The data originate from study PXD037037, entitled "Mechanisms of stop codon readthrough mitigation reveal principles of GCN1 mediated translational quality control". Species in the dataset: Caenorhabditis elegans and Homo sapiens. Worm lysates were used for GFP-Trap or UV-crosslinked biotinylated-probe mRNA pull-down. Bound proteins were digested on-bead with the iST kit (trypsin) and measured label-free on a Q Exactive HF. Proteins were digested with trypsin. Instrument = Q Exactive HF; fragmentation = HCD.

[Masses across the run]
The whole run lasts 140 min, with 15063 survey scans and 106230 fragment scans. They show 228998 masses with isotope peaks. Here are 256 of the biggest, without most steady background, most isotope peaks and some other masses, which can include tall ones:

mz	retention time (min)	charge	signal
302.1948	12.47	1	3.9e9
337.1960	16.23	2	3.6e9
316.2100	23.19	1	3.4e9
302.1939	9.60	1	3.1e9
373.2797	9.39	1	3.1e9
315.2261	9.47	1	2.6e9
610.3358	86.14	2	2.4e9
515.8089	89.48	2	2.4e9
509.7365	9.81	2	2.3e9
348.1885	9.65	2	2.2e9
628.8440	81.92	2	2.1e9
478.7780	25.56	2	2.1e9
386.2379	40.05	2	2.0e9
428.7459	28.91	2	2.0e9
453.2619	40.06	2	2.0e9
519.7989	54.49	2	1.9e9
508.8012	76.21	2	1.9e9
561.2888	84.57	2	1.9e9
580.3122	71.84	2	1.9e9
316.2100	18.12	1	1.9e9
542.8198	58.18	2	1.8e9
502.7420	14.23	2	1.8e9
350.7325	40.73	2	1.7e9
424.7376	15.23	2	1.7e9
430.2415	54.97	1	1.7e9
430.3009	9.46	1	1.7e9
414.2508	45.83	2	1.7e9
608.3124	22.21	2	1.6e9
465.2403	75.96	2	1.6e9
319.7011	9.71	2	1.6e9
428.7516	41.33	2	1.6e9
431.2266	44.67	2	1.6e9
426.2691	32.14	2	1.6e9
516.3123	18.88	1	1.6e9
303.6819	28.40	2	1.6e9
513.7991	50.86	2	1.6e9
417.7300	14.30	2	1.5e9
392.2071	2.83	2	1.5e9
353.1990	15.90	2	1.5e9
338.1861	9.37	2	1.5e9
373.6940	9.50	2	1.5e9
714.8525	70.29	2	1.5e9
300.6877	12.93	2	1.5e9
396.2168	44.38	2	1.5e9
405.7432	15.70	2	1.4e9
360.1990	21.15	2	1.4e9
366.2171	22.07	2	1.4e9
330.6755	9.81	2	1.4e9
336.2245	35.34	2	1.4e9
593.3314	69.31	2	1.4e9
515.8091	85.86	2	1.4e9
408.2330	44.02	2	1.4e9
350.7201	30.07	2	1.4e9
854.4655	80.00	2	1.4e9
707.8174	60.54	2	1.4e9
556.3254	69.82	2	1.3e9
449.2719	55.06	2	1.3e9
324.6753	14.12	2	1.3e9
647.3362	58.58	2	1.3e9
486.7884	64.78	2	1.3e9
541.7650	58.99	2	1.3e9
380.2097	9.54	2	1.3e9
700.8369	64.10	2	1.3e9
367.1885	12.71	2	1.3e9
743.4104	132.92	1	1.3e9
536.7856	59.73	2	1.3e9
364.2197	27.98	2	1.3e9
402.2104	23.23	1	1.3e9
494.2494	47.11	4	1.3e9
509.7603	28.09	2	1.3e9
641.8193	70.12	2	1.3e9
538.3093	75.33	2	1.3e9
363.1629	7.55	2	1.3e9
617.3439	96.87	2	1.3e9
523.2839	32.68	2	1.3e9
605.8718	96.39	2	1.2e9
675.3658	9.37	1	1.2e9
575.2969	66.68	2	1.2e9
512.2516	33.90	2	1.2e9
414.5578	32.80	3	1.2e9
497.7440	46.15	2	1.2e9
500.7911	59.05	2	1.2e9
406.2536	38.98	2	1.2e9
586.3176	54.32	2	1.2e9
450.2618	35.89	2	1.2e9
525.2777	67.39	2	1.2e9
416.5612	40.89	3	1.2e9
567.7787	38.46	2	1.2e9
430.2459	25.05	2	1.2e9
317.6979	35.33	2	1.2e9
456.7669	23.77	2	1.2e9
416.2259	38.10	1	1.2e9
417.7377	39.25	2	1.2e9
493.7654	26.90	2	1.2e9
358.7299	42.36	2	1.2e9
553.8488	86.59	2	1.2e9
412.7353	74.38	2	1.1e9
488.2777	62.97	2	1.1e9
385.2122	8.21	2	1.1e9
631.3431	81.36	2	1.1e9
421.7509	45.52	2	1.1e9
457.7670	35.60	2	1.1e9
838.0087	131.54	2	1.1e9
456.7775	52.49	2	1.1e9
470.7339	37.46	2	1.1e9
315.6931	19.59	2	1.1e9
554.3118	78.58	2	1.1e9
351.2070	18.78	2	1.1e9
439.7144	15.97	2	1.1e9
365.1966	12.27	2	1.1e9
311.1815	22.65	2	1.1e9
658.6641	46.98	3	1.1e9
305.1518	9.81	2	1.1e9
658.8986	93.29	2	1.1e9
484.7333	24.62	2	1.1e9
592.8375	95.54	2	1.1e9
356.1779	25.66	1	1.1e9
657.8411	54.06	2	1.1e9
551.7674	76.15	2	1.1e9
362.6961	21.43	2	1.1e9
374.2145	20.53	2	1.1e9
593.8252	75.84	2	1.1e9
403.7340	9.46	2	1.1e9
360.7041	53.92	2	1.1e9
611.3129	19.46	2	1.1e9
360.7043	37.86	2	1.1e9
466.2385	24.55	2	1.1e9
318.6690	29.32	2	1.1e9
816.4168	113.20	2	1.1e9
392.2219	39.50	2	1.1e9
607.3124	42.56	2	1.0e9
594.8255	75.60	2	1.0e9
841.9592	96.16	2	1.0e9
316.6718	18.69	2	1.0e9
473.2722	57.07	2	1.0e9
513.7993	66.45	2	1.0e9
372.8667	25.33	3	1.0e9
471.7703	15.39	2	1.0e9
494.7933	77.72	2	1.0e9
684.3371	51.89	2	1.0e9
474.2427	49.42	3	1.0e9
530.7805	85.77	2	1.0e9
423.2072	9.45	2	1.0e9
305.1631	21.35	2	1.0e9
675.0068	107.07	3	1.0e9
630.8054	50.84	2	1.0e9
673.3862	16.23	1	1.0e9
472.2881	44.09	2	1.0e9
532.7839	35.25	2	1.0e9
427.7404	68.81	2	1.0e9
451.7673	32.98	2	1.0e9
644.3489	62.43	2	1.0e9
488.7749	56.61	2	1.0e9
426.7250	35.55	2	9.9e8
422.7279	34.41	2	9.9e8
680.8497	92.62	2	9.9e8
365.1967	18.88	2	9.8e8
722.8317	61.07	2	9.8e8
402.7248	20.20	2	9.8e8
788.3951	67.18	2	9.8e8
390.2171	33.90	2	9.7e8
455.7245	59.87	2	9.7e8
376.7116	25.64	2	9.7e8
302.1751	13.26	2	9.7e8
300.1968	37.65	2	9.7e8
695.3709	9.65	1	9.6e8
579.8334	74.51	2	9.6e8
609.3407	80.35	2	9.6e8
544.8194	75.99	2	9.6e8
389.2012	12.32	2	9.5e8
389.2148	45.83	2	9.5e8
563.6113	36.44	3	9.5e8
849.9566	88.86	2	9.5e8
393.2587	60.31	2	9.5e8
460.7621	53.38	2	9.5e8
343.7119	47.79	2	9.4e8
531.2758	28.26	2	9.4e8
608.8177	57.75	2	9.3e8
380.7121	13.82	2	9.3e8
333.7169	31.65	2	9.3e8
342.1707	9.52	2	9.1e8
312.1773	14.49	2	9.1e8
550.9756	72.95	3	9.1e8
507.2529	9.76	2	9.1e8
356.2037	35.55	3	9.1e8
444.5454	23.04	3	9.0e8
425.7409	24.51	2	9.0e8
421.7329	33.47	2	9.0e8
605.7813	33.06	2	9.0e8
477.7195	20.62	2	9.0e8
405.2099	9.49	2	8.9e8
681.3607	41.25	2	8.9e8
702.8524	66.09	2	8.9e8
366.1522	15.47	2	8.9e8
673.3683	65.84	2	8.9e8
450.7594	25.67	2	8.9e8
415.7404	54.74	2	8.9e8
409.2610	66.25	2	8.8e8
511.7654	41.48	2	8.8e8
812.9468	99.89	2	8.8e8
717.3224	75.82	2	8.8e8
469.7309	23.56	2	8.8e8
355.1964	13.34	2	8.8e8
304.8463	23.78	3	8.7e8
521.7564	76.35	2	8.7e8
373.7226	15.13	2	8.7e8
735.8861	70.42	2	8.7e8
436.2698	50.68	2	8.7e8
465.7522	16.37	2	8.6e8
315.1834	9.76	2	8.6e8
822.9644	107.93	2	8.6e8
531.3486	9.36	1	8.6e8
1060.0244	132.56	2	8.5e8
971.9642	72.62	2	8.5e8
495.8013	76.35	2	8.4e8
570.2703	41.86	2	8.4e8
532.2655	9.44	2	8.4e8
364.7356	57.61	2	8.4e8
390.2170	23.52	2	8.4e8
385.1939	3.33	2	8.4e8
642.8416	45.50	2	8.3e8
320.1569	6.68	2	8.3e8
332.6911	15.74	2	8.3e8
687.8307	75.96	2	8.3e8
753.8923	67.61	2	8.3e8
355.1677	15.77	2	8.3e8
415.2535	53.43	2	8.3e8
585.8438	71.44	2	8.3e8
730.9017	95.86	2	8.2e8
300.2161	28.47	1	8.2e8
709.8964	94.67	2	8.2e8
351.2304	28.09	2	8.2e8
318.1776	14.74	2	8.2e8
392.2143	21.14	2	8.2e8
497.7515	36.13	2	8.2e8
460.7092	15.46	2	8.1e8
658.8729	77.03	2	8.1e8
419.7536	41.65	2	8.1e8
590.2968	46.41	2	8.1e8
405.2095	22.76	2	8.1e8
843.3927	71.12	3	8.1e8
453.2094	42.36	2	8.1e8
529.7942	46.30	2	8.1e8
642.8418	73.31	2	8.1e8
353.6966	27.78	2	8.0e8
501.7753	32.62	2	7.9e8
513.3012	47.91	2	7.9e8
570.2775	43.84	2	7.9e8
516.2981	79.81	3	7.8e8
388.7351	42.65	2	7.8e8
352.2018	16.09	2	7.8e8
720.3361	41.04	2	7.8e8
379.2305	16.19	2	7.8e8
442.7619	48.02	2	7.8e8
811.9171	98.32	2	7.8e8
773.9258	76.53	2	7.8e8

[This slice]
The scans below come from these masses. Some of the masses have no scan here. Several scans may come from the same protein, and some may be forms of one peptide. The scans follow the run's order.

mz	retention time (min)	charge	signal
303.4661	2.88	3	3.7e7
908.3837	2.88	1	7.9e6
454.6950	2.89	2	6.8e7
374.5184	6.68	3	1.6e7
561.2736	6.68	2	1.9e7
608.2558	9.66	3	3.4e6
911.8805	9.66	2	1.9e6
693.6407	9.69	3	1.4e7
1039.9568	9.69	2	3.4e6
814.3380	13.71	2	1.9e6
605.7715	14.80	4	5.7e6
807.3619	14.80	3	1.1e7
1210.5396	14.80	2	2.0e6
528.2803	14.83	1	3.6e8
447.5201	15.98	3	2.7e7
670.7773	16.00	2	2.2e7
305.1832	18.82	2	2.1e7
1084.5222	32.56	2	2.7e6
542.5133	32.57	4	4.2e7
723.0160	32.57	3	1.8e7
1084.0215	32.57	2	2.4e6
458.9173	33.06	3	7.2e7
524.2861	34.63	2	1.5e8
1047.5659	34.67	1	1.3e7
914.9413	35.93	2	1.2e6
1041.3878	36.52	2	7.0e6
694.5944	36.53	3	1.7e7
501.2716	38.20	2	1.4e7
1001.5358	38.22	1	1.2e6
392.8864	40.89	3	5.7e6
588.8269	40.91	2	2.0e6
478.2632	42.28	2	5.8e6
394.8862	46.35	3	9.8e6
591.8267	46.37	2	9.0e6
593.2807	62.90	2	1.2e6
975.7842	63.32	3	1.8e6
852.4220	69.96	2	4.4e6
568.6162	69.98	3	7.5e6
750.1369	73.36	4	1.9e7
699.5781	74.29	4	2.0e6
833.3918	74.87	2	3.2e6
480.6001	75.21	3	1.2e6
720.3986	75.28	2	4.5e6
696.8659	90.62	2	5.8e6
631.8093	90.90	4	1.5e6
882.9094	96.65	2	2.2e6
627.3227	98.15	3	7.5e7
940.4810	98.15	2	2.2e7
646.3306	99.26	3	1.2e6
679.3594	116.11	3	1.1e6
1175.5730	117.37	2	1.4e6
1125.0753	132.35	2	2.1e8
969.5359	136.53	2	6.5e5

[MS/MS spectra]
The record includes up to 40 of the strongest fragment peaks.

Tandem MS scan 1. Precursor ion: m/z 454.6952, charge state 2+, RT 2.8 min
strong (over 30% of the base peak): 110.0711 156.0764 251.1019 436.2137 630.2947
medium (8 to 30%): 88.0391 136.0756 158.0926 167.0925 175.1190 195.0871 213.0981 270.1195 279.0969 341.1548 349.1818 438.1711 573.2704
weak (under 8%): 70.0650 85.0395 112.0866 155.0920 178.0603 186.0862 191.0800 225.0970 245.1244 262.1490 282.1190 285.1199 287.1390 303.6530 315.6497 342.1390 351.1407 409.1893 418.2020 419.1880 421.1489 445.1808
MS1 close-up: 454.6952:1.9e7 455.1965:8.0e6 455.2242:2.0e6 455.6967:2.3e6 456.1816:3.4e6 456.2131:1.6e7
Call: DYGHSSSR
ID confidence: 99%
From: RNA-binding motif protein, X chromosome (RBMX, P38159, Homo sapiens) (or a close relative)
Ion assignments: 88.0391 -> a1+, 110.0711 -> immonium H, 112.0866 -> immonium R-NH3, 136.0756 -> immonium Y, 158.0926 -> y1-NH3+, 167.0925 -> GH-CO internal, 175.1190 -> y1+, 195.0871 -> GH internal, 225.0970 -> HS internal, 245.1244 -> y2-NH3+, 251.1019 -> a2+, 262.1490 -> y2+, 279.0969 -> b2+, 282.1190 -> GHS internal, 287.1390 -> y5++, 315.6497 -> y6++, 349.1818 -> y3+, 418.2020 -> y4-H2O+, 419.1880 -> y4-NH3+, 436.2137 -> y4+, 445.1808 -> YGHS internal, 573.2704 -> y5+, 630.2947 -> y6+

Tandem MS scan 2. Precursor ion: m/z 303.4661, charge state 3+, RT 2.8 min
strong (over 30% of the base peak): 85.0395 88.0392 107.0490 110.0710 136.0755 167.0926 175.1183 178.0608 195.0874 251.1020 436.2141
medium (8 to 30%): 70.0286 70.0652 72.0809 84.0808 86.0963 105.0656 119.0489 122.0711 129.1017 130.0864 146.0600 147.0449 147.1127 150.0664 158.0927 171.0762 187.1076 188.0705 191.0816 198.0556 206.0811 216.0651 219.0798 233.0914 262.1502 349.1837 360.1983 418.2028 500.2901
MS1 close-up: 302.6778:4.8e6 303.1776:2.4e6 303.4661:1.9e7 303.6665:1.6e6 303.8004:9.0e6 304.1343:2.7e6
Same neutral mass as scan 1, at another charge and at about the same time. The peaks in common include scan 1's y1+, y2+, y3+ and y4+.
Call: DYGHSSSR
ID confidence: 90%
From: RNA-binding motif protein, X chromosome (RBMX, P38159, Homo sapiens) (or a close relative)
Ion assignments: 88.0392 -> a1+, 110.0710 -> immonium H, 136.0755 -> immonium Y, 158.0927 -> y1-NH3+, 167.0926 -> GH-CO internal, 175.1183 -> y1+, 195.0874 -> GH internal, 251.1020 -> a2+, 262.1502 -> y2+, 349.1837 -> y3+, 418.2028 -> y4-H2O+, 436.2141 -> y4+

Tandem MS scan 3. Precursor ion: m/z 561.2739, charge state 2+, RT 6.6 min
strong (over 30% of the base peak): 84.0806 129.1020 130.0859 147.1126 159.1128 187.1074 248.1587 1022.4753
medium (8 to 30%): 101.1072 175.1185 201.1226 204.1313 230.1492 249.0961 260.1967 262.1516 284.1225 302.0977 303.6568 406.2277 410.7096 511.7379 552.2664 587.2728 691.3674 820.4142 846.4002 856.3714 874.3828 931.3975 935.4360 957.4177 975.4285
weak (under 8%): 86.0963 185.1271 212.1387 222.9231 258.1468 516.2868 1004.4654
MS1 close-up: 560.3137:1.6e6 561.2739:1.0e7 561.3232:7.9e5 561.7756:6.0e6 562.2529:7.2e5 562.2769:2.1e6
Call: VSDEREGTTK
ID confidence: 99%
From: G patch domain-containing protein 4 (GPATCH4, Q5T3I0, Homo sapiens)
Ion assignments: 84.0806 -> immonium K-NH3, 101.1072 -> immonium K, 129.1020 -> y1-H2O+, 130.0859 -> y1-NH3+, 147.1126 -> y1+, 159.1128 -> a2+, 187.1074 -> b2+, 230.1492 -> y2-H2O+, 248.1587 -> y2+, 284.1225 -> b3-H2O+, 406.2277 -> y4+, 410.7096 -> y7++, 511.7379 -> y9++, 552.2664 -> precursor-H2O++, 587.2728 -> b5+, 691.3674 -> y6+, 820.4142 -> y7+, 856.3714 -> b8-H2O+, 874.3828 -> b8+, 935.4360 -> y8+, 957.4177 -> b9-H2O+, 975.4285 -> b9+, 1004.4654 -> y9-H2O+, 1022.4753 -> y9+

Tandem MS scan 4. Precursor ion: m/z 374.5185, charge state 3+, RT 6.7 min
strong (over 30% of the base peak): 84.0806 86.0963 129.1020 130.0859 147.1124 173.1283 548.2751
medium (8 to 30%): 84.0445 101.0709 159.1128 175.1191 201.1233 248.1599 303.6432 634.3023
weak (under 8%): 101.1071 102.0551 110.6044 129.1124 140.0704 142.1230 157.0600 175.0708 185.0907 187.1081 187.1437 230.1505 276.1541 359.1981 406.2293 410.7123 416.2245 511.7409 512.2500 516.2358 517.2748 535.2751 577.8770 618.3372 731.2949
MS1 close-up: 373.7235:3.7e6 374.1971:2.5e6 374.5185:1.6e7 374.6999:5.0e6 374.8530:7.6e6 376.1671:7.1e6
The same neutral mass as scan 3, in a different charge state and at about the same time. The peaks in common include scan 3's b2+, y1+, y2+, y4+, y7++ and y9++.
Call: VSDEREGTTK
ID confidence: 99%
From: G patch domain-containing protein 4 (GPATCH4, Q5T3I0, Homo sapiens)
Ion assignments: 84.0445 -> immonium E-H2O, 84.0806 -> immonium K-NH3, 101.1071 -> immonium K, 102.0551 -> immonium E, 129.1020 -> y1-H2O+, 129.1124 -> immonium R, 130.0859 -> y1-NH3+, 147.1124 -> y1+, 159.1128 -> a2+, 187.1081 -> b2+, 230.1505 -> y2-H2O+, 248.1599 -> y2+, 406.2293 -> y4+, 410.7123 -> y7++, 511.7409 -> y9++, 535.2751 -> y5+

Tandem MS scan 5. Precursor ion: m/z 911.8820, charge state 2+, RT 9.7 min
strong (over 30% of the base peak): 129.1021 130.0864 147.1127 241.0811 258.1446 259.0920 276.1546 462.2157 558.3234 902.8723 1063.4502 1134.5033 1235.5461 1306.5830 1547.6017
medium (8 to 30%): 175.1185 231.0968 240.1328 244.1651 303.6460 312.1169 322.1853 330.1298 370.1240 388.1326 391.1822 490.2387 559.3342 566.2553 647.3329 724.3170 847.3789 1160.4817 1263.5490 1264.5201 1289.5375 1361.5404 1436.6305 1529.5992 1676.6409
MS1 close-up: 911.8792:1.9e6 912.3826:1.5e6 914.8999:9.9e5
Call: EEEEATASERNDADEK
ID confidence: 99%
From: G patch domain-containing protein 4 (GPATCH4, Q5T3I0, Homo sapiens)
Ion assignments: 129.1021 -> y1-H2O+, 130.0864 -> y1-NH3+, 147.1127 -> y1+, 231.0968 -> a2+, 241.0811 -> b2-H2O+, 258.1446 -> y2-H2O+, 259.0920 -> b2+, 276.1546 -> y2+, 312.1169 -> EEA-H2O internal, 330.1298 -> EEA internal, 370.1240 -> b3-H2O+, 388.1326 -> b3+, 391.1822 -> y3+, 462.2157 -> y4+, 847.3789 -> y7+, 902.8723 -> precursor-H2O++, 1063.4502 -> y9+, 1134.5033 -> y10+, 1235.5461 -> y11+, 1289.5375 -> y12-NH3+, 1306.5830 -> y12+, 1361.5404 -> b12+, 1529.5992 -> b14-H2O+, 1547.6017 -> b14+, 1676.6409 -> b15+

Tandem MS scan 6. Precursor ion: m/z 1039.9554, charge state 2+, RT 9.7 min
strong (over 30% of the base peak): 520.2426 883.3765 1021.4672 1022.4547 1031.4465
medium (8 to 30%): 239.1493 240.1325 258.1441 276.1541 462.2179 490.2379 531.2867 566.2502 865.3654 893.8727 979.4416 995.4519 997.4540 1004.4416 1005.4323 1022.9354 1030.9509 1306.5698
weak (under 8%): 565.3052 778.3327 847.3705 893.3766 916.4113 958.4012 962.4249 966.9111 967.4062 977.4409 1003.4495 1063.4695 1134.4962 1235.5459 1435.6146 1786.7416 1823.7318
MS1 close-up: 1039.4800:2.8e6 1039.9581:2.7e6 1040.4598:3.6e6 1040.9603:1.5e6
Against scan 5, this peptide measures about 256.15 Da heavier. The peaks in common include that scan's y2+, y4+, y9+, y10+, y11+ and y12+.
Call: QKEEEEATASERNDADEK
ID confidence: 99%
From: G patch domain-containing protein 4 (GPATCH4, Q5T3I0, Homo sapiens)
Ion assignments: 239.1493 -> b2-H2O+, 240.1325 -> b2-NH3+, 258.1441 -> y2-H2O+, 276.1541 -> y2+, 462.2179 -> y4+, 847.3705 -> y15++, 893.3766 -> b16-H2O++, 893.8727 -> b16-NH3++, 958.4012 -> b17-NH3++, 966.9111 -> b17++, 967.4062 -> y17-NH3++, 1030.9509 -> precursor-H2O++, 1031.4465 -> precursor-NH3++, 1063.4695 -> y9+, 1134.4962 -> y10+, 1235.5459 -> y11+, 1306.5698 -> y12+, 1435.6146 -> y13+, 1786.7416 -> b16-NH3+

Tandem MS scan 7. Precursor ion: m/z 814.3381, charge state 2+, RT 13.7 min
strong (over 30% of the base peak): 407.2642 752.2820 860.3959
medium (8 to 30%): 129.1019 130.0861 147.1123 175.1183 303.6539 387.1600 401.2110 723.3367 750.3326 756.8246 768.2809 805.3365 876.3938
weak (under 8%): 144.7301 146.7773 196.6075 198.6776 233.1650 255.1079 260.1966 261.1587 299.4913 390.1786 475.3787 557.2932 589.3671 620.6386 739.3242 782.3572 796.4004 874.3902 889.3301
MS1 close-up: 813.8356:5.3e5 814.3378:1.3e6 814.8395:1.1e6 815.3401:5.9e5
Call: DRDYSDHP[Oxidation]SGGSYR
ID confidence: 30%
Other contenders: DRDYSDH[Oxidation]PSGGSYR - 5%; anything else - 65%
These differ only in where the modification sits.
From: RNA-binding motif protein, X chromosome (RBMX, P38159, Homo sapiens) (or a close relative), if the peptide is right
Ion assignments (top candidate): 175.1183 -> y1+, 255.1079 -> b2-NH3+, 387.1600 -> b3+, 752.2820 -> b6+, 756.8246 -> y13++, 805.3365 -> precursor-H2O++, 876.3938 -> y8+

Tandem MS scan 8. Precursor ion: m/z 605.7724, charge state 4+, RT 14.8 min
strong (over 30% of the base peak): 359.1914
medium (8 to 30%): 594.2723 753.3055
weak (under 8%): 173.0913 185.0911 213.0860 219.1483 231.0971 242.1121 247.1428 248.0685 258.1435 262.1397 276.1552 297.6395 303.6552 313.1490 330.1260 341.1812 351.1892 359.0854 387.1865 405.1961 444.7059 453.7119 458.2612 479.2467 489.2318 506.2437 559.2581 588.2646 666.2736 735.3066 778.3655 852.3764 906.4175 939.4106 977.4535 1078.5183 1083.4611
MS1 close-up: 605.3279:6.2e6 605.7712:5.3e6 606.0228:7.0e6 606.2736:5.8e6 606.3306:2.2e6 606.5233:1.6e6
Call: RGHQDPSQATGTTGSSVSC[Carbamidomethyl]TEEK
ID confidence: 99%
From: Protein FAM210B, mitochondrial (FAM210B, Q96KR6, Homo sapiens)
Ion assignments: 258.1435 -> y2-H2O+, 276.1552 -> y2+, 297.6395 -> b5++, 313.1490 -> PSQ internal, 351.1892 -> b3+, 387.1865 -> y3-H2O+, 405.1961 -> y3+, 444.7059 -> b8-H2O++, 453.7119 -> b8++, 479.2467 -> b4+, 489.2318 -> b9++, 506.2437 -> y4+, 559.2581 -> b11-H2O++, 594.2723 -> b5+, 666.2736 -> y5+, 735.3066 -> y6-H2O+, 753.3055 -> y6+, 778.3655 -> b7+, 852.3764 -> y7+, 906.4175 -> b8+, 939.4106 -> y8+, 977.4535 -> b9+, 1078.5183 -> b10+, 1083.4611 -> y10+

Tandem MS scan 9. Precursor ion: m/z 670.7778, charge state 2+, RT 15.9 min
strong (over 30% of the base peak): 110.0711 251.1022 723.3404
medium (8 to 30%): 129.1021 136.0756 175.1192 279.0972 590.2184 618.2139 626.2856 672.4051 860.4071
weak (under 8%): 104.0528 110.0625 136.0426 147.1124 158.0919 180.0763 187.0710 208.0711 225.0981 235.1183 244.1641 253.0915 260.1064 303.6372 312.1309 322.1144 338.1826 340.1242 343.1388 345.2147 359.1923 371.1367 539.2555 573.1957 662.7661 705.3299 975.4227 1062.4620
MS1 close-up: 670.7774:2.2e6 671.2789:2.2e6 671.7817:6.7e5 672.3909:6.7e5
Call: DYSDHPSGGSYR
ID confidence: 99%
From: RNA-binding motif protein, X chromosome (RBMX, P38159, Homo sapiens) (or a close relative)
Ion assignments: 110.0711 -> immonium H, 136.0756 -> immonium Y, 158.0919 -> y1-NH3+, 175.1192 -> y1+, 225.0981 -> DH-CO internal, 235.1183 -> HP internal, 251.1022 -> a2+, 253.0915 -> DH internal, 279.0972 -> b2+, 322.1144 -> SDH-H2O internal, 338.1826 -> y2+, 340.1242 -> SDH internal, 539.2555 -> y5+, 590.2184 -> a5+, 618.2139 -> b5+, 626.2856 -> y6+, 705.3299 -> y7-H2O+, 723.3404 -> y7+, 860.4071 -> y8+, 975.4227 -> y9+, 1062.4620 -> y10+

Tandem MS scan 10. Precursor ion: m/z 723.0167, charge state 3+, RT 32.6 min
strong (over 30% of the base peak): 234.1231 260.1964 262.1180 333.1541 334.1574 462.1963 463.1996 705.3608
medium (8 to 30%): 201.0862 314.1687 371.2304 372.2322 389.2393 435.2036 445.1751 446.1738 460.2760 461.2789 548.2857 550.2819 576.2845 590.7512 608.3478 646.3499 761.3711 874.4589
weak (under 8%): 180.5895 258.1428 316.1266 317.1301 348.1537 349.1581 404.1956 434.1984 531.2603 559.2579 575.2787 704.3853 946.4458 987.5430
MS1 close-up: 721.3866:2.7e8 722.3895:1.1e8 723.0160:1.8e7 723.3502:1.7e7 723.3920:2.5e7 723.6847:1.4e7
Call: RQQHQEEEDILDVRDEK
ID confidence: 90%
From: G patch domain-containing protein 4 (GPATCH4, Q5T3I0, Homo sapiens)
Ion assignments: 258.1428 -> y2-H2O+, 404.1956 -> b6++, 550.2819 -> b4+, 590.7512 -> b9++, 646.3499 -> y5+, 761.3711 -> y6+, 874.4589 -> y7+, 946.4458 -> b15++, 987.5430 -> y8+

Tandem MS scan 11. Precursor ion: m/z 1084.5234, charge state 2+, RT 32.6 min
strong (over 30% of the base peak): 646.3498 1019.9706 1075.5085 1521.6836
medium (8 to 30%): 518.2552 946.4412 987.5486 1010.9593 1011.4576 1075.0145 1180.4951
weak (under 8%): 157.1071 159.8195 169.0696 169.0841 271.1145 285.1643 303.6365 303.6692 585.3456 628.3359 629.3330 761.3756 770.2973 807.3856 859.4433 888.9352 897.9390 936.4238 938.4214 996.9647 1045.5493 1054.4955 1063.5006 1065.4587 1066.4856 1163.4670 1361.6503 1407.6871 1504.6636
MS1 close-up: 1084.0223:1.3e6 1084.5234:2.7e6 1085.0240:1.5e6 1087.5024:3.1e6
Call: RQQHQEEEDILDVRDEK via the M+1 peak
ID confidence: 99%
From: G patch domain-containing protein 4 (GPATCH4, Q5T3I0, Homo sapiens)
Ion assignments: 285.1643 -> b2+, 628.3359 -> y5-H2O+, 629.3330 -> y5-NH3+, 646.3498 -> y5+, 761.3756 -> y6+, 807.3856 -> b6+, 888.9352 -> b14++, 936.4238 -> b7+, 946.4412 -> b15++, 987.5486 -> y8+, 996.9647 -> y16-H2O++, 1010.9593 -> b16++, 1011.4576 -> b16++ iso1, 1065.4587 -> b8+, 1075.0145 -> precursor-H2O++, 1075.5085 -> precursor-NH3++, 1163.4670 -> b9-NH3+, 1180.4951 -> b9+, 1504.6636 -> b12-NH3+, 1521.6836 -> b12+

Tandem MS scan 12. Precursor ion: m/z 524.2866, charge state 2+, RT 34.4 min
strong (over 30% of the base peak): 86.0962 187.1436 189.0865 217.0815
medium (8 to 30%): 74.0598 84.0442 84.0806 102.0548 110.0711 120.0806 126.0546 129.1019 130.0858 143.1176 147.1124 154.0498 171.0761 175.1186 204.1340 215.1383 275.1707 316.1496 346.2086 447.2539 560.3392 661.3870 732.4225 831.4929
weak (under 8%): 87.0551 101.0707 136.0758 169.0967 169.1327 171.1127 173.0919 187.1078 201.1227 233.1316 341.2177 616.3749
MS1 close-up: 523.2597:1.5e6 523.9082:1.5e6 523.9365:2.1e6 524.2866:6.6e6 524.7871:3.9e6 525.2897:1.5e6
Call: SEVATLTAAGK
ID confidence: 99%
From: ATP synthase F(1) complex subunit gamma, mitochondrial (ATP5F1C, P36542, Homo sapiens)
Ion assignments: 74.0598 -> immonium T, 84.0442 -> immonium E-H2O, 84.0806 -> immonium K-NH3, 86.0962 -> immonium L/I, 102.0548 -> immonium E, 129.1019 -> y1-H2O+, 130.0858 -> y1-NH3+, 143.1176 -> VA-CO internal, 147.1124 -> y1+, 171.1127 -> VA internal, 173.0919 -> AT internal, 187.1078 -> y2-NH3+, 187.1436 -> TL-CO internal, 189.0865 -> a2+, 204.1340 -> y2+, 215.1383 -> TL internal, 217.0815 -> b2+, 275.1707 -> y3+, 316.1496 -> b3+, 346.2086 -> y4+, 447.2539 -> y5+, 560.3392 -> y6+, 661.3870 -> y7+, 732.4225 -> y8+, 831.4929 -> y9+

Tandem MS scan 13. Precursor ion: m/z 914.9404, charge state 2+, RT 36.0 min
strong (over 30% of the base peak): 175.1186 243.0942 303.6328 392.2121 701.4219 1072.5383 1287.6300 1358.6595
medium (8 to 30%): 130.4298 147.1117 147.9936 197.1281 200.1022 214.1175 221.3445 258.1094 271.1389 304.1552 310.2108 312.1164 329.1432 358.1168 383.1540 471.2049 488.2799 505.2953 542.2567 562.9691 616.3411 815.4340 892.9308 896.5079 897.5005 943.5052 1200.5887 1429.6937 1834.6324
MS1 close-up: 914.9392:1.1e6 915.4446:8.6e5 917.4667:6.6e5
Call: AAQEAASQEQAQQALER
ID confidence: 99%
From: Peroxynitrite isomerase THAP4 (THAP4, Q8WY91, Homo sapiens)
Ion assignments: 175.1186 -> y1+, 200.1022 -> AQ internal, 258.1094 -> QE internal, 271.1389 -> b3+, 329.1432 -> AQE internal, 383.1540 -> b4-NH3+, 488.2799 -> y4+, 542.2567 -> b6+, 616.3411 -> y5+, 815.4340 -> y7+, 943.5052 -> y8+, 1072.5383 -> y9+, 1200.5887 -> y10+, 1287.6300 -> y11+, 1358.6595 -> y12+, 1429.6937 -> y13+

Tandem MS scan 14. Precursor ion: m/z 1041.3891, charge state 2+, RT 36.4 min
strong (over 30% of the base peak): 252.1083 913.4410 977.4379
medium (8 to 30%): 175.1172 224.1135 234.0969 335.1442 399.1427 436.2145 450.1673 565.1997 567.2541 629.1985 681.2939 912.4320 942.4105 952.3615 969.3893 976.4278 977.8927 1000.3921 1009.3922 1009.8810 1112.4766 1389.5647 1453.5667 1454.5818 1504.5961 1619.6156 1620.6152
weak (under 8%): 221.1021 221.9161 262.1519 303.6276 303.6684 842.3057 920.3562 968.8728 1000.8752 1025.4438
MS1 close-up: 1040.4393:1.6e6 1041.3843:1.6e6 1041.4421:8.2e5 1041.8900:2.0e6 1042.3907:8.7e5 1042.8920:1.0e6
Call: GGHM[Oxidation]DDGGYSM[Oxidation]NFNMSSSR
ID confidence: 99%
From: RNA-binding motif protein, X chromosome (RBMX, P38159, Homo sapiens) (or a close relative)
Ion assignments: 175.1172 -> y1+, 224.1135 -> a3+, 234.0969 -> b3-H2O+, 252.1083 -> b3+, 262.1519 -> y2+, 335.1442 -> b4-CH4SO+, 399.1427 -> b4+, 436.2145 -> y4+, 565.1997 -> b6-CH4SO+, 567.2541 -> y5+, 629.1985 -> b6+, 681.2939 -> y6+, 842.3057 -> y15++, 942.4105 -> y8+, 1009.3922 -> precursor-CH4SO++, 1025.4438 -> y9-CH4SO+, 1112.4766 -> y10-CH4SO+, 1453.5667 -> y13+, 1454.5818 -> y13+ iso1

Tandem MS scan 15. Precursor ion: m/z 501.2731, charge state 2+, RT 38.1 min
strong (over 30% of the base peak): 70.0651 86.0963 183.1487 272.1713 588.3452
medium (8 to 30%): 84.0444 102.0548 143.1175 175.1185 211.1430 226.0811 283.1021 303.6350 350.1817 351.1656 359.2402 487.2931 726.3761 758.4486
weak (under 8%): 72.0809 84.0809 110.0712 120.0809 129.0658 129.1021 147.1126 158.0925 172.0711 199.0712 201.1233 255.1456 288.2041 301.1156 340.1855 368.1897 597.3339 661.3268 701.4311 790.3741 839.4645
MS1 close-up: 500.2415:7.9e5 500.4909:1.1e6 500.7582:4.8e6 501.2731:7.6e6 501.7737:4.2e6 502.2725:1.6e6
Call: ENGITQALR
ID confidence: 99%
From: G patch domain-containing protein 4 (GPATCH4, Q5T3I0, Homo sapiens)
Ion assignments: 84.0444 -> immonium E-H2O, 86.0963 -> immonium L/I, 102.0548 -> a1+, 158.0925 -> y1-NH3+, 175.1185 -> y1+, 226.0811 -> b2-H2O+, 283.1021 -> b3-H2O+, 288.2041 -> y2+, 301.1156 -> b3+, 359.2402 -> y3+, 487.2931 -> y4+, 588.3452 -> y5+, 701.4311 -> y6+, 758.4486 -> y7+

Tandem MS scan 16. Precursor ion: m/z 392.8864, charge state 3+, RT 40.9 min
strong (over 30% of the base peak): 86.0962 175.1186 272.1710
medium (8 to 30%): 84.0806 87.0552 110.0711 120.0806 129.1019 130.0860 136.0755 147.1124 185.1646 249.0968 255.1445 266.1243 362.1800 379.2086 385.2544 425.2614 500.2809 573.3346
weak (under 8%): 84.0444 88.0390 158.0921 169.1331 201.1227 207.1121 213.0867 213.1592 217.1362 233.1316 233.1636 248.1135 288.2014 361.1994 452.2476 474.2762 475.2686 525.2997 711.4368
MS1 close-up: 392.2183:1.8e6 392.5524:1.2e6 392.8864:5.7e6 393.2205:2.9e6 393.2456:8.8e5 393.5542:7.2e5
Call: QHLLANDIPR
ID confidence: 99%
From: Ras-related protein Rab-33B (RAB33B, Q9H082, Homo sapiens)
Ion assignments: 84.0444 -> immonium Q-NH3, 86.0962 -> immonium L/I, 87.0552 -> immonium N, 88.0390 -> immonium D, 110.0711 -> immonium H, 158.0921 -> y1-NH3+, 175.1186 -> y1+, 248.1135 -> b2-H2O+, 249.0968 -> b2-NH3+, 255.1445 -> y2-NH3+, 266.1243 -> b2+, 272.1710 -> y2+, 361.1994 -> b3-H2O+, 362.1800 -> b3-NH3+, 379.2086 -> b3+, 385.2544 -> y3+, 474.2762 -> b4-H2O+, 475.2686 -> b4-NH3+, 500.2809 -> y4+

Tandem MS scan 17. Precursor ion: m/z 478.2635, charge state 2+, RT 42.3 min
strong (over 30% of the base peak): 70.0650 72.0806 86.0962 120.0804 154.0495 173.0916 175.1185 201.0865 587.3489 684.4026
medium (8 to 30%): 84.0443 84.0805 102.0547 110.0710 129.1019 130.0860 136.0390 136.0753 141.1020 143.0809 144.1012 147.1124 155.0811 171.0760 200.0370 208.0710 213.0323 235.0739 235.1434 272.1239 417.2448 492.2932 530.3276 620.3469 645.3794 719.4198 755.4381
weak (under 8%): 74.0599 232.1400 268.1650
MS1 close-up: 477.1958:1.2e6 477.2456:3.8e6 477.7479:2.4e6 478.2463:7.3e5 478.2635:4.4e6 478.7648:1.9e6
Call: AEAPGLLER
ID confidence: 99%
From: Ribitol 5-phosphate transferase FKRP (FKRP, Q9H9S5, Homo sapiens)
Ion assignments: 70.0650 -> immonium P, 84.0443 -> immonium E-H2O, 86.0962 -> immonium L/I, 102.0547 -> immonium E, 155.0811 -> PG internal, 173.0916 -> a2+, 175.1185 -> y1+, 201.0865 -> b2+, 268.1650 -> PGL internal, 272.1239 -> b3+, 417.2448 -> y3+, 530.3276 -> y4+, 587.3489 -> y5+, 684.4026 -> y6+, 755.4381 -> y7+

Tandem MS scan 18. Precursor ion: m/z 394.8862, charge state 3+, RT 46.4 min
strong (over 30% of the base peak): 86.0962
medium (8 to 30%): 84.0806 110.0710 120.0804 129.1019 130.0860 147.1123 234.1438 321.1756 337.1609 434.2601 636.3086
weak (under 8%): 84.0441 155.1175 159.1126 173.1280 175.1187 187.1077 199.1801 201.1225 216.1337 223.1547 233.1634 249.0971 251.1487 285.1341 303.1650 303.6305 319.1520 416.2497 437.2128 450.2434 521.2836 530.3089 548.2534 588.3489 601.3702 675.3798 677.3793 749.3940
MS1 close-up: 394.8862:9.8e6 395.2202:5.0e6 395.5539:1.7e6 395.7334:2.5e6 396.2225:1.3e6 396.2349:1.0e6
Call: AQHLADILSSK
ID confidence: 99%
From: Probable ATP-dependent RNA helicase DDX20 (DDX20, Q9UHI6, Homo sapiens)
Ion assignments: 84.0441 -> immonium Q-NH3, 84.0806 -> immonium K-NH3, 86.0962 -> immonium L/I, 110.0710 -> immonium H, 129.1019 -> y1-H2O+, 130.0860 -> y1-NH3+, 147.1123 -> y1+, 173.1280 -> LS-CO internal, 201.1225 -> LS internal, 216.1337 -> y2-H2O+, 223.1547 -> HL-CO internal, 234.1438 -> y2+, 251.1487 -> HL internal, 303.1650 -> y3-H2O+, 319.1520 -> b3-H2O+, 321.1756 -> y3+, 337.1609 -> b3+, 416.2497 -> y4-H2O+, 434.2601 -> y4+, 437.2128 -> HLAD internal, 450.2434 -> b4+, 521.2836 -> b5+, 636.3086 -> b6+, 749.3940 -> b7+

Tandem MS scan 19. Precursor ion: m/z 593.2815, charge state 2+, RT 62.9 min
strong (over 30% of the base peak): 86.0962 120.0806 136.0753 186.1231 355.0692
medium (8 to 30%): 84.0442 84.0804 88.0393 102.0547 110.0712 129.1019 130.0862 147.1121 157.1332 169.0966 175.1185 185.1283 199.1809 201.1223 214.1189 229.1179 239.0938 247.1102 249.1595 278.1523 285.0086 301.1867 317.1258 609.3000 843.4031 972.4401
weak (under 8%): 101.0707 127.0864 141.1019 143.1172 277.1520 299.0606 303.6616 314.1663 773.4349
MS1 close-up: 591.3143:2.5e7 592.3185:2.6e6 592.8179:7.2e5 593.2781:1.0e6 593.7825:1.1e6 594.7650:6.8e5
Call: NVESFASM[Dioxidation]LR
ID confidence: 40%
Other contenders: anything else - 60%
From: Small ribosomal subunit protein bS1m (MRPS28, Q9Y2Q9, Homo sapiens), if the peptide is right
Ion assignments: 84.0442 -> immonium E-H2O, 86.0962 -> immonium L/I, 102.0547 -> immonium E, 120.0806 -> immonium F, 175.1185 -> y1+, 186.1231 -> a2+, 214.1189 -> b2+, 609.3000 -> y5+, 843.4031 -> y7+, 972.4401 -> y8+

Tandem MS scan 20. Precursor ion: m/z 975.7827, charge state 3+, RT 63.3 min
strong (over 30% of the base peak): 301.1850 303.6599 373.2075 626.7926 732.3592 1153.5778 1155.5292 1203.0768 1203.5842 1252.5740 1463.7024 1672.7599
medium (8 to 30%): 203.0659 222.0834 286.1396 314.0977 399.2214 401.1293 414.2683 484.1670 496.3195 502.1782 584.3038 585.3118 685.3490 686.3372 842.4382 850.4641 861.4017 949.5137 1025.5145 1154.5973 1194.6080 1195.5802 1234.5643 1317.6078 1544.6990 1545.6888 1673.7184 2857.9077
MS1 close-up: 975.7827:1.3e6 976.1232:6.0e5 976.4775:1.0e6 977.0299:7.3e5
Call: DSESTPVDDRISLEQPPNGSDTPNPEK via the M+1 peak
ID confidence: 90%
From: Probable ATP-dependent RNA helicase DDX20 (DDX20, Q9UHI6, Homo sapiens)
Ion assignments: 203.0659 -> b2+, 286.1396 -> STP internal, 314.0977 -> b3-H2O+, 373.2075 -> y3+, 401.1293 -> b4-H2O+, 502.1782 -> b5-H2O+, 584.3038 -> y5+, 585.3118 -> y5+ iso1, 626.7926 -> y12++, 685.3490 -> y6+, 1155.5292 -> y11+, 1203.0768 -> y22++, 1203.5842 -> y22++ iso1, 1234.5643 -> y12-H2O+, 1252.5740 -> y12+, 1544.6990 -> b14+, 1672.7599 -> b15+

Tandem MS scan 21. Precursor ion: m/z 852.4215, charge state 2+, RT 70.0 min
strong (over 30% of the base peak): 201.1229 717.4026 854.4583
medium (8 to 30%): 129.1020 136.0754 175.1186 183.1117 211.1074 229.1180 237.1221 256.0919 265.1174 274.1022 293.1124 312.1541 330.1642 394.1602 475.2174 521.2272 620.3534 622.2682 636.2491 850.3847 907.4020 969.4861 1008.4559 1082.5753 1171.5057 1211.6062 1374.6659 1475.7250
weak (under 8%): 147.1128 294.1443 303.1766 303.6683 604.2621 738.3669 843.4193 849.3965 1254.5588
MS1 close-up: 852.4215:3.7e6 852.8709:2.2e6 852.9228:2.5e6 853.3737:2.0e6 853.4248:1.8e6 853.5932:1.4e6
Call: EVTYELDHPGFQIR
ID confidence: 99%
From: CCR4-NOT transcription complex subunit 1 (CNOT1, A5YKK6, Homo sapiens)
Ion assignments: 136.0754 -> immonium Y, 175.1186 -> y1+, 201.1229 -> a2+, 211.1074 -> b2-H2O+, 229.1180 -> b2+, 237.1221 -> TY-CO internal, 265.1174 -> TY internal, 293.1124 -> YE internal, 312.1541 -> b3-H2O+, 330.1642 -> b3+, 394.1602 -> TYE internal, 475.2174 -> b4-H2O+, 604.2621 -> b5-H2O+, 620.3534 -> y5+, 622.2682 -> b5+, 717.4026 -> y6+, 738.3669 -> y12++, 843.4193 -> precursor-H2O++, 850.3847 -> b7+, 854.4583 -> y7+, 969.4861 -> y8+, 1082.5753 -> y9+, 1211.6062 -> y10+, 1374.6659 -> y11+, 1475.7250 -> y12+
Likely co-fragmented peptide: GTDIM[Oxidation]YTGTLDC[Carbamidomethyl]WR/2 at m/z 852.87, with 274.1022 -> b3+, 521.2272 -> y3+, 907.4020 -> y7+, 1008.4559 -> y8+

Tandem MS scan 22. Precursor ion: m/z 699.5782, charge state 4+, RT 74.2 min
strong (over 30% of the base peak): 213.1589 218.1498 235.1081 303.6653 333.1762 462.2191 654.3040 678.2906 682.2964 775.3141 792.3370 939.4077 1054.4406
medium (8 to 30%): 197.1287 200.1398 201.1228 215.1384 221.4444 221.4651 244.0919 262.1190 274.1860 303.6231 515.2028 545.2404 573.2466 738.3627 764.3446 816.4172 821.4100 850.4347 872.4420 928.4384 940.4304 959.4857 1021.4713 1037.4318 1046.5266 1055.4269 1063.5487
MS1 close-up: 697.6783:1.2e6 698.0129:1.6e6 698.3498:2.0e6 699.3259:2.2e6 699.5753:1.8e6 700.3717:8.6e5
Call: LSC[Carbamidomethyl]AYSGFSSPRVEWKFDQGDTTR via the M+1 peak
ID confidence: 55%
Other contenders: anything else - 45%
From: Junctional adhesion molecule A (F11R, Q9Y624, Homo sapiens), if the peptide is right
Ion assignments: 201.1228 -> b2+, 682.2964 -> b6+, 775.3141 -> y7-NH3+, 792.3370 -> y7+, 928.4384 -> b16++, 939.4077 -> y8+

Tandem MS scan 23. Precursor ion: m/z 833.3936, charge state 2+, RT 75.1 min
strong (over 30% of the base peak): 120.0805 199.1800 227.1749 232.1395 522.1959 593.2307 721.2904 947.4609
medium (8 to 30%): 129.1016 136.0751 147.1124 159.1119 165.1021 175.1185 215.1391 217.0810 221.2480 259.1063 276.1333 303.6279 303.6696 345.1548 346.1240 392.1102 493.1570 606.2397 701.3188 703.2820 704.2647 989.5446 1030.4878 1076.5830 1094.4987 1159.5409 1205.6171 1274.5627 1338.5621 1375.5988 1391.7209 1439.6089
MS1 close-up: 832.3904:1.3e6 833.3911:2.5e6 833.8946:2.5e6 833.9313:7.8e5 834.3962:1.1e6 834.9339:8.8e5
Call: not identified

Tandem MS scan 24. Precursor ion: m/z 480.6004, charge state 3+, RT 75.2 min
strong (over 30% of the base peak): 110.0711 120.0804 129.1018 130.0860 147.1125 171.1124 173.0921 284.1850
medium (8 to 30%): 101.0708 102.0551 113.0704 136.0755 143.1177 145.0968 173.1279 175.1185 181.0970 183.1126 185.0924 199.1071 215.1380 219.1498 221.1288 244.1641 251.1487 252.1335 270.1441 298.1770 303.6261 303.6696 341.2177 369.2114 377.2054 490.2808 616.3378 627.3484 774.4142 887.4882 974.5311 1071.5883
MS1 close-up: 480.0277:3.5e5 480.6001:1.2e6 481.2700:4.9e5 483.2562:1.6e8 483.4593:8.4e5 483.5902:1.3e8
Call: PTAVPSIFHLTEK
ID confidence: 99%
From: Peroxynitrite isomerase THAP4 (THAP4, Q8WY91, Homo sapiens)
Ion assignments: 102.0551 -> immonium E, 110.0711 -> immonium H, 120.0804 -> immonium F, 129.1018 -> y1-H2O+, 130.0860 -> y1-NH3+, 145.0968 -> TA-CO internal, 147.1125 -> y1+, 171.1124 -> a2+, 173.0921 -> TA internal, 181.0970 -> b2-H2O+, 185.0924 -> PS internal, 199.1071 -> b2+, 215.1380 -> LT internal, 251.1487 -> HL internal, 252.1335 -> b3-H2O+, 270.1441 -> b3+, 298.1770 -> PSI internal, 341.2177 -> a4+, 369.2114 -> b4+, 377.2054 -> y3+, 490.2808 -> y4+, 627.3484 -> y5+, 774.4142 -> y6+, 887.4882 -> y7+, 974.5311 -> y8+, 1071.5883 -> y9+

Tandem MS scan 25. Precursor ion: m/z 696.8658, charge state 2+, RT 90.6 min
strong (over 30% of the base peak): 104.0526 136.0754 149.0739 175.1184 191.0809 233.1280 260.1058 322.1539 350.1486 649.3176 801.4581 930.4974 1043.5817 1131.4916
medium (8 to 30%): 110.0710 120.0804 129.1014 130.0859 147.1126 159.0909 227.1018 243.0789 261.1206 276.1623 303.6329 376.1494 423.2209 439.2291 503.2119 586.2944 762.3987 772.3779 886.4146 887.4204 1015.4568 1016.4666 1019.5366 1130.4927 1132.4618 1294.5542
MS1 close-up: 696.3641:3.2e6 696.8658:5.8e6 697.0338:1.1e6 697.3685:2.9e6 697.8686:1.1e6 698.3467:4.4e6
Call: YWLEGGSLLGAAR
ID confidence: 90%
From: Ribitol 5-phosphate transferase FKRP (FKRP, Q9H9S5, Homo sapiens)
Ion assignments: 136.0754 -> immonium Y, 159.0909 -> immonium W, 175.1184 -> y1+, 322.1539 -> a2+, 350.1486 -> b2+, 801.4581 -> y9+, 930.4974 -> y10+, 1043.5817 -> y11+
Likely co-fragmented peptide: MQLGTVLPEFEK/2 at m/z 696.37, with 147.1126 -> y1+, 260.1058 -> b2+, 423.2209 -> y3+, 649.3176 -> y5+, 762.3987 -> y6+, 1019.5366 -> y9+

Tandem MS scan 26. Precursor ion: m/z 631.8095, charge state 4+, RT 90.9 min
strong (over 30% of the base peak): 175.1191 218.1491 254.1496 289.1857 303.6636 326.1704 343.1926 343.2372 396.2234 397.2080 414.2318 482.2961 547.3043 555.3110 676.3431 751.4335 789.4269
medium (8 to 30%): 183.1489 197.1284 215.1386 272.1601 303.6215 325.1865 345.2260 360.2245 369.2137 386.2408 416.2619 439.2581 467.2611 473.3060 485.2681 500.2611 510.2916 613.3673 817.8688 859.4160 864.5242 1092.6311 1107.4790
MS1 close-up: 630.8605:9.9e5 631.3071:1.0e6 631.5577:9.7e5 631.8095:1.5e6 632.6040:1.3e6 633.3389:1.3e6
Call: IYNHPPHPTM[Oxidation]SVDEVLEMLQR via the M+2 peak
ID confidence: 90%
From: CCR4-NOT transcription complex subunit 1 (CNOT1, A5YKK6, Homo sapiens)
Ion assignments: 175.1191 -> y1+, 416.2619 -> y3+, 500.2611 -> y8-H2O++, 547.3043 -> y4+, 676.3431 -> y5+, 789.4269 -> y6+, 817.8688 -> b14++, 859.4160 -> b7+

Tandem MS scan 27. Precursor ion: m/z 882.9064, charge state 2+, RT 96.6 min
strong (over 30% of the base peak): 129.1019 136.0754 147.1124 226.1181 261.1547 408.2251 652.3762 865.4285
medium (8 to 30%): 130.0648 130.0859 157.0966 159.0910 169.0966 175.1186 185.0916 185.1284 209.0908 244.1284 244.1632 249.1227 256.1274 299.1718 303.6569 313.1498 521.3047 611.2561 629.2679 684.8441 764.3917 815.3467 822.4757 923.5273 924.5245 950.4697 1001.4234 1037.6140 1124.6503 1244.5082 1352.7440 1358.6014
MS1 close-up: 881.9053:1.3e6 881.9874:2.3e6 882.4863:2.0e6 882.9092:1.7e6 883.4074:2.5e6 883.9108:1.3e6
Call: EFTNHWWNELFNK
ID confidence: 99%
From: G patch domain-containing protein 4 (GPATCH4, Q5T3I0, Homo sapiens)
Ion assignments: 129.1019 -> y1-H2O+, 130.0859 -> y1-NH3+, 147.1124 -> y1+, 159.0910 -> immonium W, 244.1284 -> y2-NH3+, 249.1227 -> a2+, 261.1547 -> y2+, 408.2251 -> y3+, 521.3047 -> y4+, 611.2561 -> b5-H2O+, 629.2679 -> b5+, 764.3917 -> y6+, 815.3467 -> b6+, 950.4697 -> y7+, 1001.4234 -> b7+, 1244.5082 -> b9+

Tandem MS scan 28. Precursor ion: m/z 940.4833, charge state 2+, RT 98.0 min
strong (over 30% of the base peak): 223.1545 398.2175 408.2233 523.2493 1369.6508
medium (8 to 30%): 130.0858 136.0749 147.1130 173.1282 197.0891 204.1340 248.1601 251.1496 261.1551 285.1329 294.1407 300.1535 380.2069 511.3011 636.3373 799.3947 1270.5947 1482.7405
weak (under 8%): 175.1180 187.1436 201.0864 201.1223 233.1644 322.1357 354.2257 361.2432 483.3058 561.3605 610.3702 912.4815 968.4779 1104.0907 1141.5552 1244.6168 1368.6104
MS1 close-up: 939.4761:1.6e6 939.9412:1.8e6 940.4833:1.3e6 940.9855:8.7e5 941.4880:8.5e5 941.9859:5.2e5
Call: IFHIVENDLYIDFGGK
ID confidence: 99%
From: Small ribosomal subunit protein bS1m (MRPS28, Q9Y2Q9, Homo sapiens)
Ion assignments: 130.0858 -> y1-NH3+, 136.0749 -> immonium Y, 147.1130 -> y1+, 204.1340 -> y2+, 223.1545 -> HI-CO internal, 233.1644 -> a2+, 251.1496 -> HI internal, 261.1551 -> b2+, 285.1329 -> FH internal, 380.2069 -> b3-H2O+, 398.2175 -> b3+, 408.2233 -> y4+, 483.3058 -> a4+, 511.3011 -> b4+, 523.2493 -> y5+, 610.3702 -> b5+, 636.3373 -> y6+, 799.3947 -> y7+, 912.4815 -> y8+, 968.4779 -> b8+, 1141.5552 -> y10+, 1244.6168 -> b10+, 1270.5947 -> y11+, 1369.6508 -> y12+, 1482.7405 -> y13+

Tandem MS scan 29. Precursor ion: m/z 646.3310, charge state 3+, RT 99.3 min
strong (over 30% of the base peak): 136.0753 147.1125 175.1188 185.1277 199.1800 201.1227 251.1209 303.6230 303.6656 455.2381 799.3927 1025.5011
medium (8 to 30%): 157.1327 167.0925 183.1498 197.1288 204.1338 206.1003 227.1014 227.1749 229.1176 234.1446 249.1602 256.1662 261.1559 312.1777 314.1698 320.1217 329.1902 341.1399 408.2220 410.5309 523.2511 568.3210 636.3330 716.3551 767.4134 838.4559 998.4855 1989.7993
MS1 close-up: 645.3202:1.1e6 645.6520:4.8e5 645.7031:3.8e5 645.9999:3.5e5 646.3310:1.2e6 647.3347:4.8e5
Against scan 28, this peptide measures about 57.02 Da heavier. Shared peaks include that scan's b2+, y1+, y2+, y4+, y5+, y6+ and y7+. Moved by the same mass: scan 28's b3+ to 455.2381, b4+ to 568.3210, b8+ to 1025.5011.
Call: IFH[Carbamidomethyl]IVENDLYIDFGGK
ID confidence: 70%
Other contenders: anything else - 30%
From: Small ribosomal subunit protein bS1m (MRPS28, Q9Y2Q9, Homo sapiens), if the peptide is right
Ion assignments: 136.0753 -> immonium Y, 147.1125 -> y1+, 204.1338 -> y2+, 261.1559 -> b2+, 320.1217 -> DFG internal, 408.2220 -> y4+, 455.2381 -> b3+, 523.2511 -> y5+, 568.3210 -> b4+, 636.3330 -> y6+, 799.3927 -> y7+, 1025.5011 -> b8+

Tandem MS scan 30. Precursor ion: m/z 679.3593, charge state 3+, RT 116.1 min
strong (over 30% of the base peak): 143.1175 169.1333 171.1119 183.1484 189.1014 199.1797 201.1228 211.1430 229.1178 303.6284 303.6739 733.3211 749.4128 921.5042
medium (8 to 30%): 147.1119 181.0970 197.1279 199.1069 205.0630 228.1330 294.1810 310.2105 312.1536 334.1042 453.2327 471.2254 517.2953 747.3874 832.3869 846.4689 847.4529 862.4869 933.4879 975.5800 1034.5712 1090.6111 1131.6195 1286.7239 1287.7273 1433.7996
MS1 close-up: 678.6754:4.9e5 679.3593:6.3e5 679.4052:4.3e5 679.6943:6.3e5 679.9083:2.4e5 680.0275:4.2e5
Call: GLGM[Oxidation]EVFPVDLIYRPWK
ID confidence: 99%
From: CCR4-NOT transcription complex subunit 1 (CNOT1, A5YKK6, Homo sapiens)
Ion assignments: 143.1175 -> a2+, 147.1119 -> y1+, 171.1119 -> b2+, 228.1330 -> b3+, 312.1536 -> PVD internal, 334.1042 -> GM[Oxidation]E internal, 749.4128 -> y5+, 862.4869 -> y6+, 933.4879 -> y15++, 975.5800 -> y7+, 1090.6111 -> y8+, 1286.7239 -> y10+, 1287.7273 -> y10+ iso1, 1433.7996 -> y11+

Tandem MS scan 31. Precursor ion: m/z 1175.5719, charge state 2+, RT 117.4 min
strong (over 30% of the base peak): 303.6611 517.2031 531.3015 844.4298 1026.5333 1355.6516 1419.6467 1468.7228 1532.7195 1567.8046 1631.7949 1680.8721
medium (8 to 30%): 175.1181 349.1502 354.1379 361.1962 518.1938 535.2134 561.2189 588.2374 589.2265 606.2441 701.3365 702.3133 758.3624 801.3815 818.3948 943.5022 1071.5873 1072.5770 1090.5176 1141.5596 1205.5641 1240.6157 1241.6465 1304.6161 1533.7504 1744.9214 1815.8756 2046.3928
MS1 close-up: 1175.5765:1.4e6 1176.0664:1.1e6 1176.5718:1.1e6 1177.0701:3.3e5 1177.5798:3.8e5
Call: EGANYALVIDVDM[Oxidation]VPSEGLWR
ID confidence: 99%
From: Beta-1,4-glucuronyltransferase 1 (B4GAT1, O43505, Homo sapiens)
Ion assignments: 175.1181 -> y1+, 349.1502 -> ANY internal, 354.1379 -> b4-H2O+, 361.1962 -> y2+, 517.2031 -> b5-H2O+, 518.1938 -> b5-NH3+, 531.3015 -> y4+, 535.2134 -> b5+, 588.2374 -> b6-H2O+, 589.2265 -> b6-NH3+, 606.2441 -> b6+, 701.3365 -> b7-H2O+, 702.3133 -> b7-NH3+, 758.3624 -> y13-NH3++, 801.3815 -> b8-NH3+, 818.3948 -> b8+, 844.4298 -> y7+, 943.5022 -> y8+, 1026.5333 -> y9-CH4SO+, 1090.5176 -> y9+, 1141.5596 -> y10-CH4SO+, 1205.5641 -> y10+, 1304.6161 -> y11+, 1355.6516 -> y12-CH4SO+, 1419.6467 -> y12+, 1532.7195 -> y13+, 1567.8046 -> y14-CH4SO+, 1631.7949 -> y14+, 1744.9214 -> y15+

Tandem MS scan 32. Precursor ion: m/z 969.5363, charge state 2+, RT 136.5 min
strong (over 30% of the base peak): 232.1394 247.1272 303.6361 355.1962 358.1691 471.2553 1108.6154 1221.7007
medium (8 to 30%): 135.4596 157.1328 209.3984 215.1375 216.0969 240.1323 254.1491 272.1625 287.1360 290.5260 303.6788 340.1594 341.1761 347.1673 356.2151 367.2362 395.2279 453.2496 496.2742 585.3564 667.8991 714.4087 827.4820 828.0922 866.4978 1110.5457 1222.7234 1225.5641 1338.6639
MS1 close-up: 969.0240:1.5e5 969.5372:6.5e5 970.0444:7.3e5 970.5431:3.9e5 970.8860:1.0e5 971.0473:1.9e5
Call: Q[Ammonia-loss]AVITKELIEIISGAAALD
ID confidence: 35%
Other contenders: anything else - 65%
From: ATP synthase F(1) complex subunit gamma, mitochondrial (ATP5F1C, P36542, Homo sapiens), if the peptide is right
Ion assignments: 216.0969 -> SGA internal, 247.1272 -> y2+, 254.1491 -> a3+, 287.1360 -> SGAA internal, 356.2151 -> ELI internal, 395.2279 -> b4+, 496.2742 -> b5+, 667.8991 -> b12++, 866.4978 -> b8+, 1108.6154 -> b10+, 1221.7007 -> b11+

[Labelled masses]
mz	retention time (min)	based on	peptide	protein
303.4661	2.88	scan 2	DYGHSSSR	RBMX (or a close relative)
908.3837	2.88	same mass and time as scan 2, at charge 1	DYGHSSSR	RBMX (or a close relative)
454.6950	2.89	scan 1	DYGHSSSR	RBMX (or a close relative)
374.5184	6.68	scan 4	VSDEREGTTK	GPATCH4
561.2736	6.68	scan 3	VSDEREGTTK	GPATCH4
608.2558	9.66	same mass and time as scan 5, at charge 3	EEEEATASERNDADEK	GPATCH4
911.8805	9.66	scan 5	EEEEATASERNDADEK	GPATCH4
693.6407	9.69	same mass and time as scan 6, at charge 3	QKEEEEATASERNDADEK	GPATCH4
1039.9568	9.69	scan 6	QKEEEEATASERNDADEK	GPATCH4
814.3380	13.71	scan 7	DRDYSDHP[Oxidation]SGGSYR (only a guess)	RBMX (or a close relative), if the peptide is right
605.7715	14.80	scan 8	RGHQDPSQATGTTGSSVSC[Carbamidomethyl]TEEK	FAM210B
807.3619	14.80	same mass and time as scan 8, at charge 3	RGHQDPSQATGTTGSSVSC[Carbamidomethyl]TEEK	FAM210B
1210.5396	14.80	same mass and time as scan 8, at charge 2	RGHQDPSQATGTTGSSVSC[Carbamidomethyl]TEEK	FAM210B
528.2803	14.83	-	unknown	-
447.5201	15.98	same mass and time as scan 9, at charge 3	DYSDHPSGGSYR	RBMX (or a close relative)
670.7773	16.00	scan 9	DYSDHPSGGSYR	RBMX (or a close relative)
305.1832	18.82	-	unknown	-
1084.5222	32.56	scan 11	RQQHQEEEDILDVRDEK via the M+1 peak	GPATCH4
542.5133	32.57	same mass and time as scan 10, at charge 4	RQQHQEEEDILDVRDEK	GPATCH4
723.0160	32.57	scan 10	RQQHQEEEDILDVRDEK	GPATCH4
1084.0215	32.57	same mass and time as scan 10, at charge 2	RQQHQEEEDILDVRDEK	GPATCH4
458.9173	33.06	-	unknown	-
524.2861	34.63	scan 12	SEVATLTAAGK	ATP5F1C
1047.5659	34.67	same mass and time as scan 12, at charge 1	SEVATLTAAGK	ATP5F1C
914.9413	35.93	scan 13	AAQEAASQEQAQQALER	THAP4
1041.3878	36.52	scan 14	GGHM[Oxidation]DDGGYSM[Oxidation]NFNMSSSR	RBMX (or a close relative)
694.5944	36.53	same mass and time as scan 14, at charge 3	GGHM[Oxidation]DDGGYSM[Oxidation]NFNMSSSR	RBMX (or a close relative)
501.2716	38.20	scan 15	ENGITQALR	GPATCH4
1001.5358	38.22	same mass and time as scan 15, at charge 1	ENGITQALR	GPATCH4
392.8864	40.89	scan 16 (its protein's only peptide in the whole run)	QHLLANDIPR	RAB33B (rests on one peptide)
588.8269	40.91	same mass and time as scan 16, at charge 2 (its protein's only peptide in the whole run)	QHLLANDIPR	RAB33B (rests on one peptide)
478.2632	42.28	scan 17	AEAPGLLER	FKRP
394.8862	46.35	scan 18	AQHLADILSSK	DDX20
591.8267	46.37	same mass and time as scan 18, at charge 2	AQHLADILSSK	DDX20
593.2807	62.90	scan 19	NVESFASM[Dioxidation]LR (only a guess)	MRPS28, if the peptide is right
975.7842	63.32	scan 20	DSESTPVDDRISLEQPPNGSDTPNPEK via the M+1 peak	DDX20
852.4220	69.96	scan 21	EVTYELDHPGFQIR	CNOT1
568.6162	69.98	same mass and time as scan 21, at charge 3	EVTYELDHPGFQIR	CNOT1
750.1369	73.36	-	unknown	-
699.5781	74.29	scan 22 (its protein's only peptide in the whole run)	LSC[Carbamidomethyl]AYSGFSSPRVEWKFDQGDTTR via the M+1 peak (uncertain)	F11R, if the peptide is right (rests on one peptide)
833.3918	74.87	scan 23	unknown	-
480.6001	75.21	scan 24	PTAVPSIFHLTEK	THAP4
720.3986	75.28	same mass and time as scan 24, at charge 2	PTAVPSIFHLTEK	THAP4
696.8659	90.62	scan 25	YWLEGGSLLGAAR	FKRP
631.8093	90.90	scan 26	IYNHPPHPTM[Oxidation]SVDEVLEMLQR via the M+2 peak	CNOT1
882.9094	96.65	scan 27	EFTNHWWNELFNK	GPATCH4
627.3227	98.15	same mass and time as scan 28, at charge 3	IFHIVENDLYIDFGGK	MRPS28
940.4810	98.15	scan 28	IFHIVENDLYIDFGGK	MRPS28
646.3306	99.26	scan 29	IFH[Carbamidomethyl]IVENDLYIDFGGK (uncertain)	MRPS28, if the peptide is right
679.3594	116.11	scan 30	GLGM[Oxidation]EVFPVDLIYRPWK	CNOT1
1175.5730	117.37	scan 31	EGANYALVIDVDM[Oxidation]VPSEGLWR	B4GAT1
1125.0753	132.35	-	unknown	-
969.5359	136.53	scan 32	Q[Ammonia-loss]AVITKELIEIISGAAALD (only a guess)	ATP5F1C, if the peptide is right

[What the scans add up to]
- Scans 1, 2, 9 and 14: 3 peptides of RNA-binding motif protein, X chromosome (RBMX, P38159, Homo sapiens). These scans cover residues 126-144, 245-252 and 271-282 of its 391 residues. Each could also come from a close relative. Scan 7 may belong here too.
- Scans 3, 4, 5, 6, 10, 11, 15 and 27: 6 peptides of G patch domain-containing protein 4 (GPATCH4, Q5T3I0, Homo sapiens). These scans cover residues 34-42, 59-71, 211-228, 252-261 and 382-398 of its 446 residues.
- Scans 13 and 24: 2 peptides of Peroxynitrite isomerase THAP4 (THAP4, Q8WY91, Homo sapiens). These scans cover residues 78-90 and 157-173 of its 577 residues.
- Scans 17 and 25: 2 peptides of Ribitol 5-phosphate transferase FKRP (FKRP, Q9H9S5, Homo sapiens). These scans cover residues 135-143 and 340-352 of its 495 residues.
- Scans 18 and 20: 2 peptides of Probable ATP-dependent RNA helicase DDX20 (DDX20, Q9UHI6, Homo sapiens). These scans cover residues 322-332 and 684-710 of its 824 residues.
- Scans 21, 26 and 30: 3 peptides of CCR4-NOT transcription complex subunit 1 (CNOT1, A5YKK6, Homo sapiens). These scans cover residues 356-369, 384-400 and 855-875 of its 2376 residues.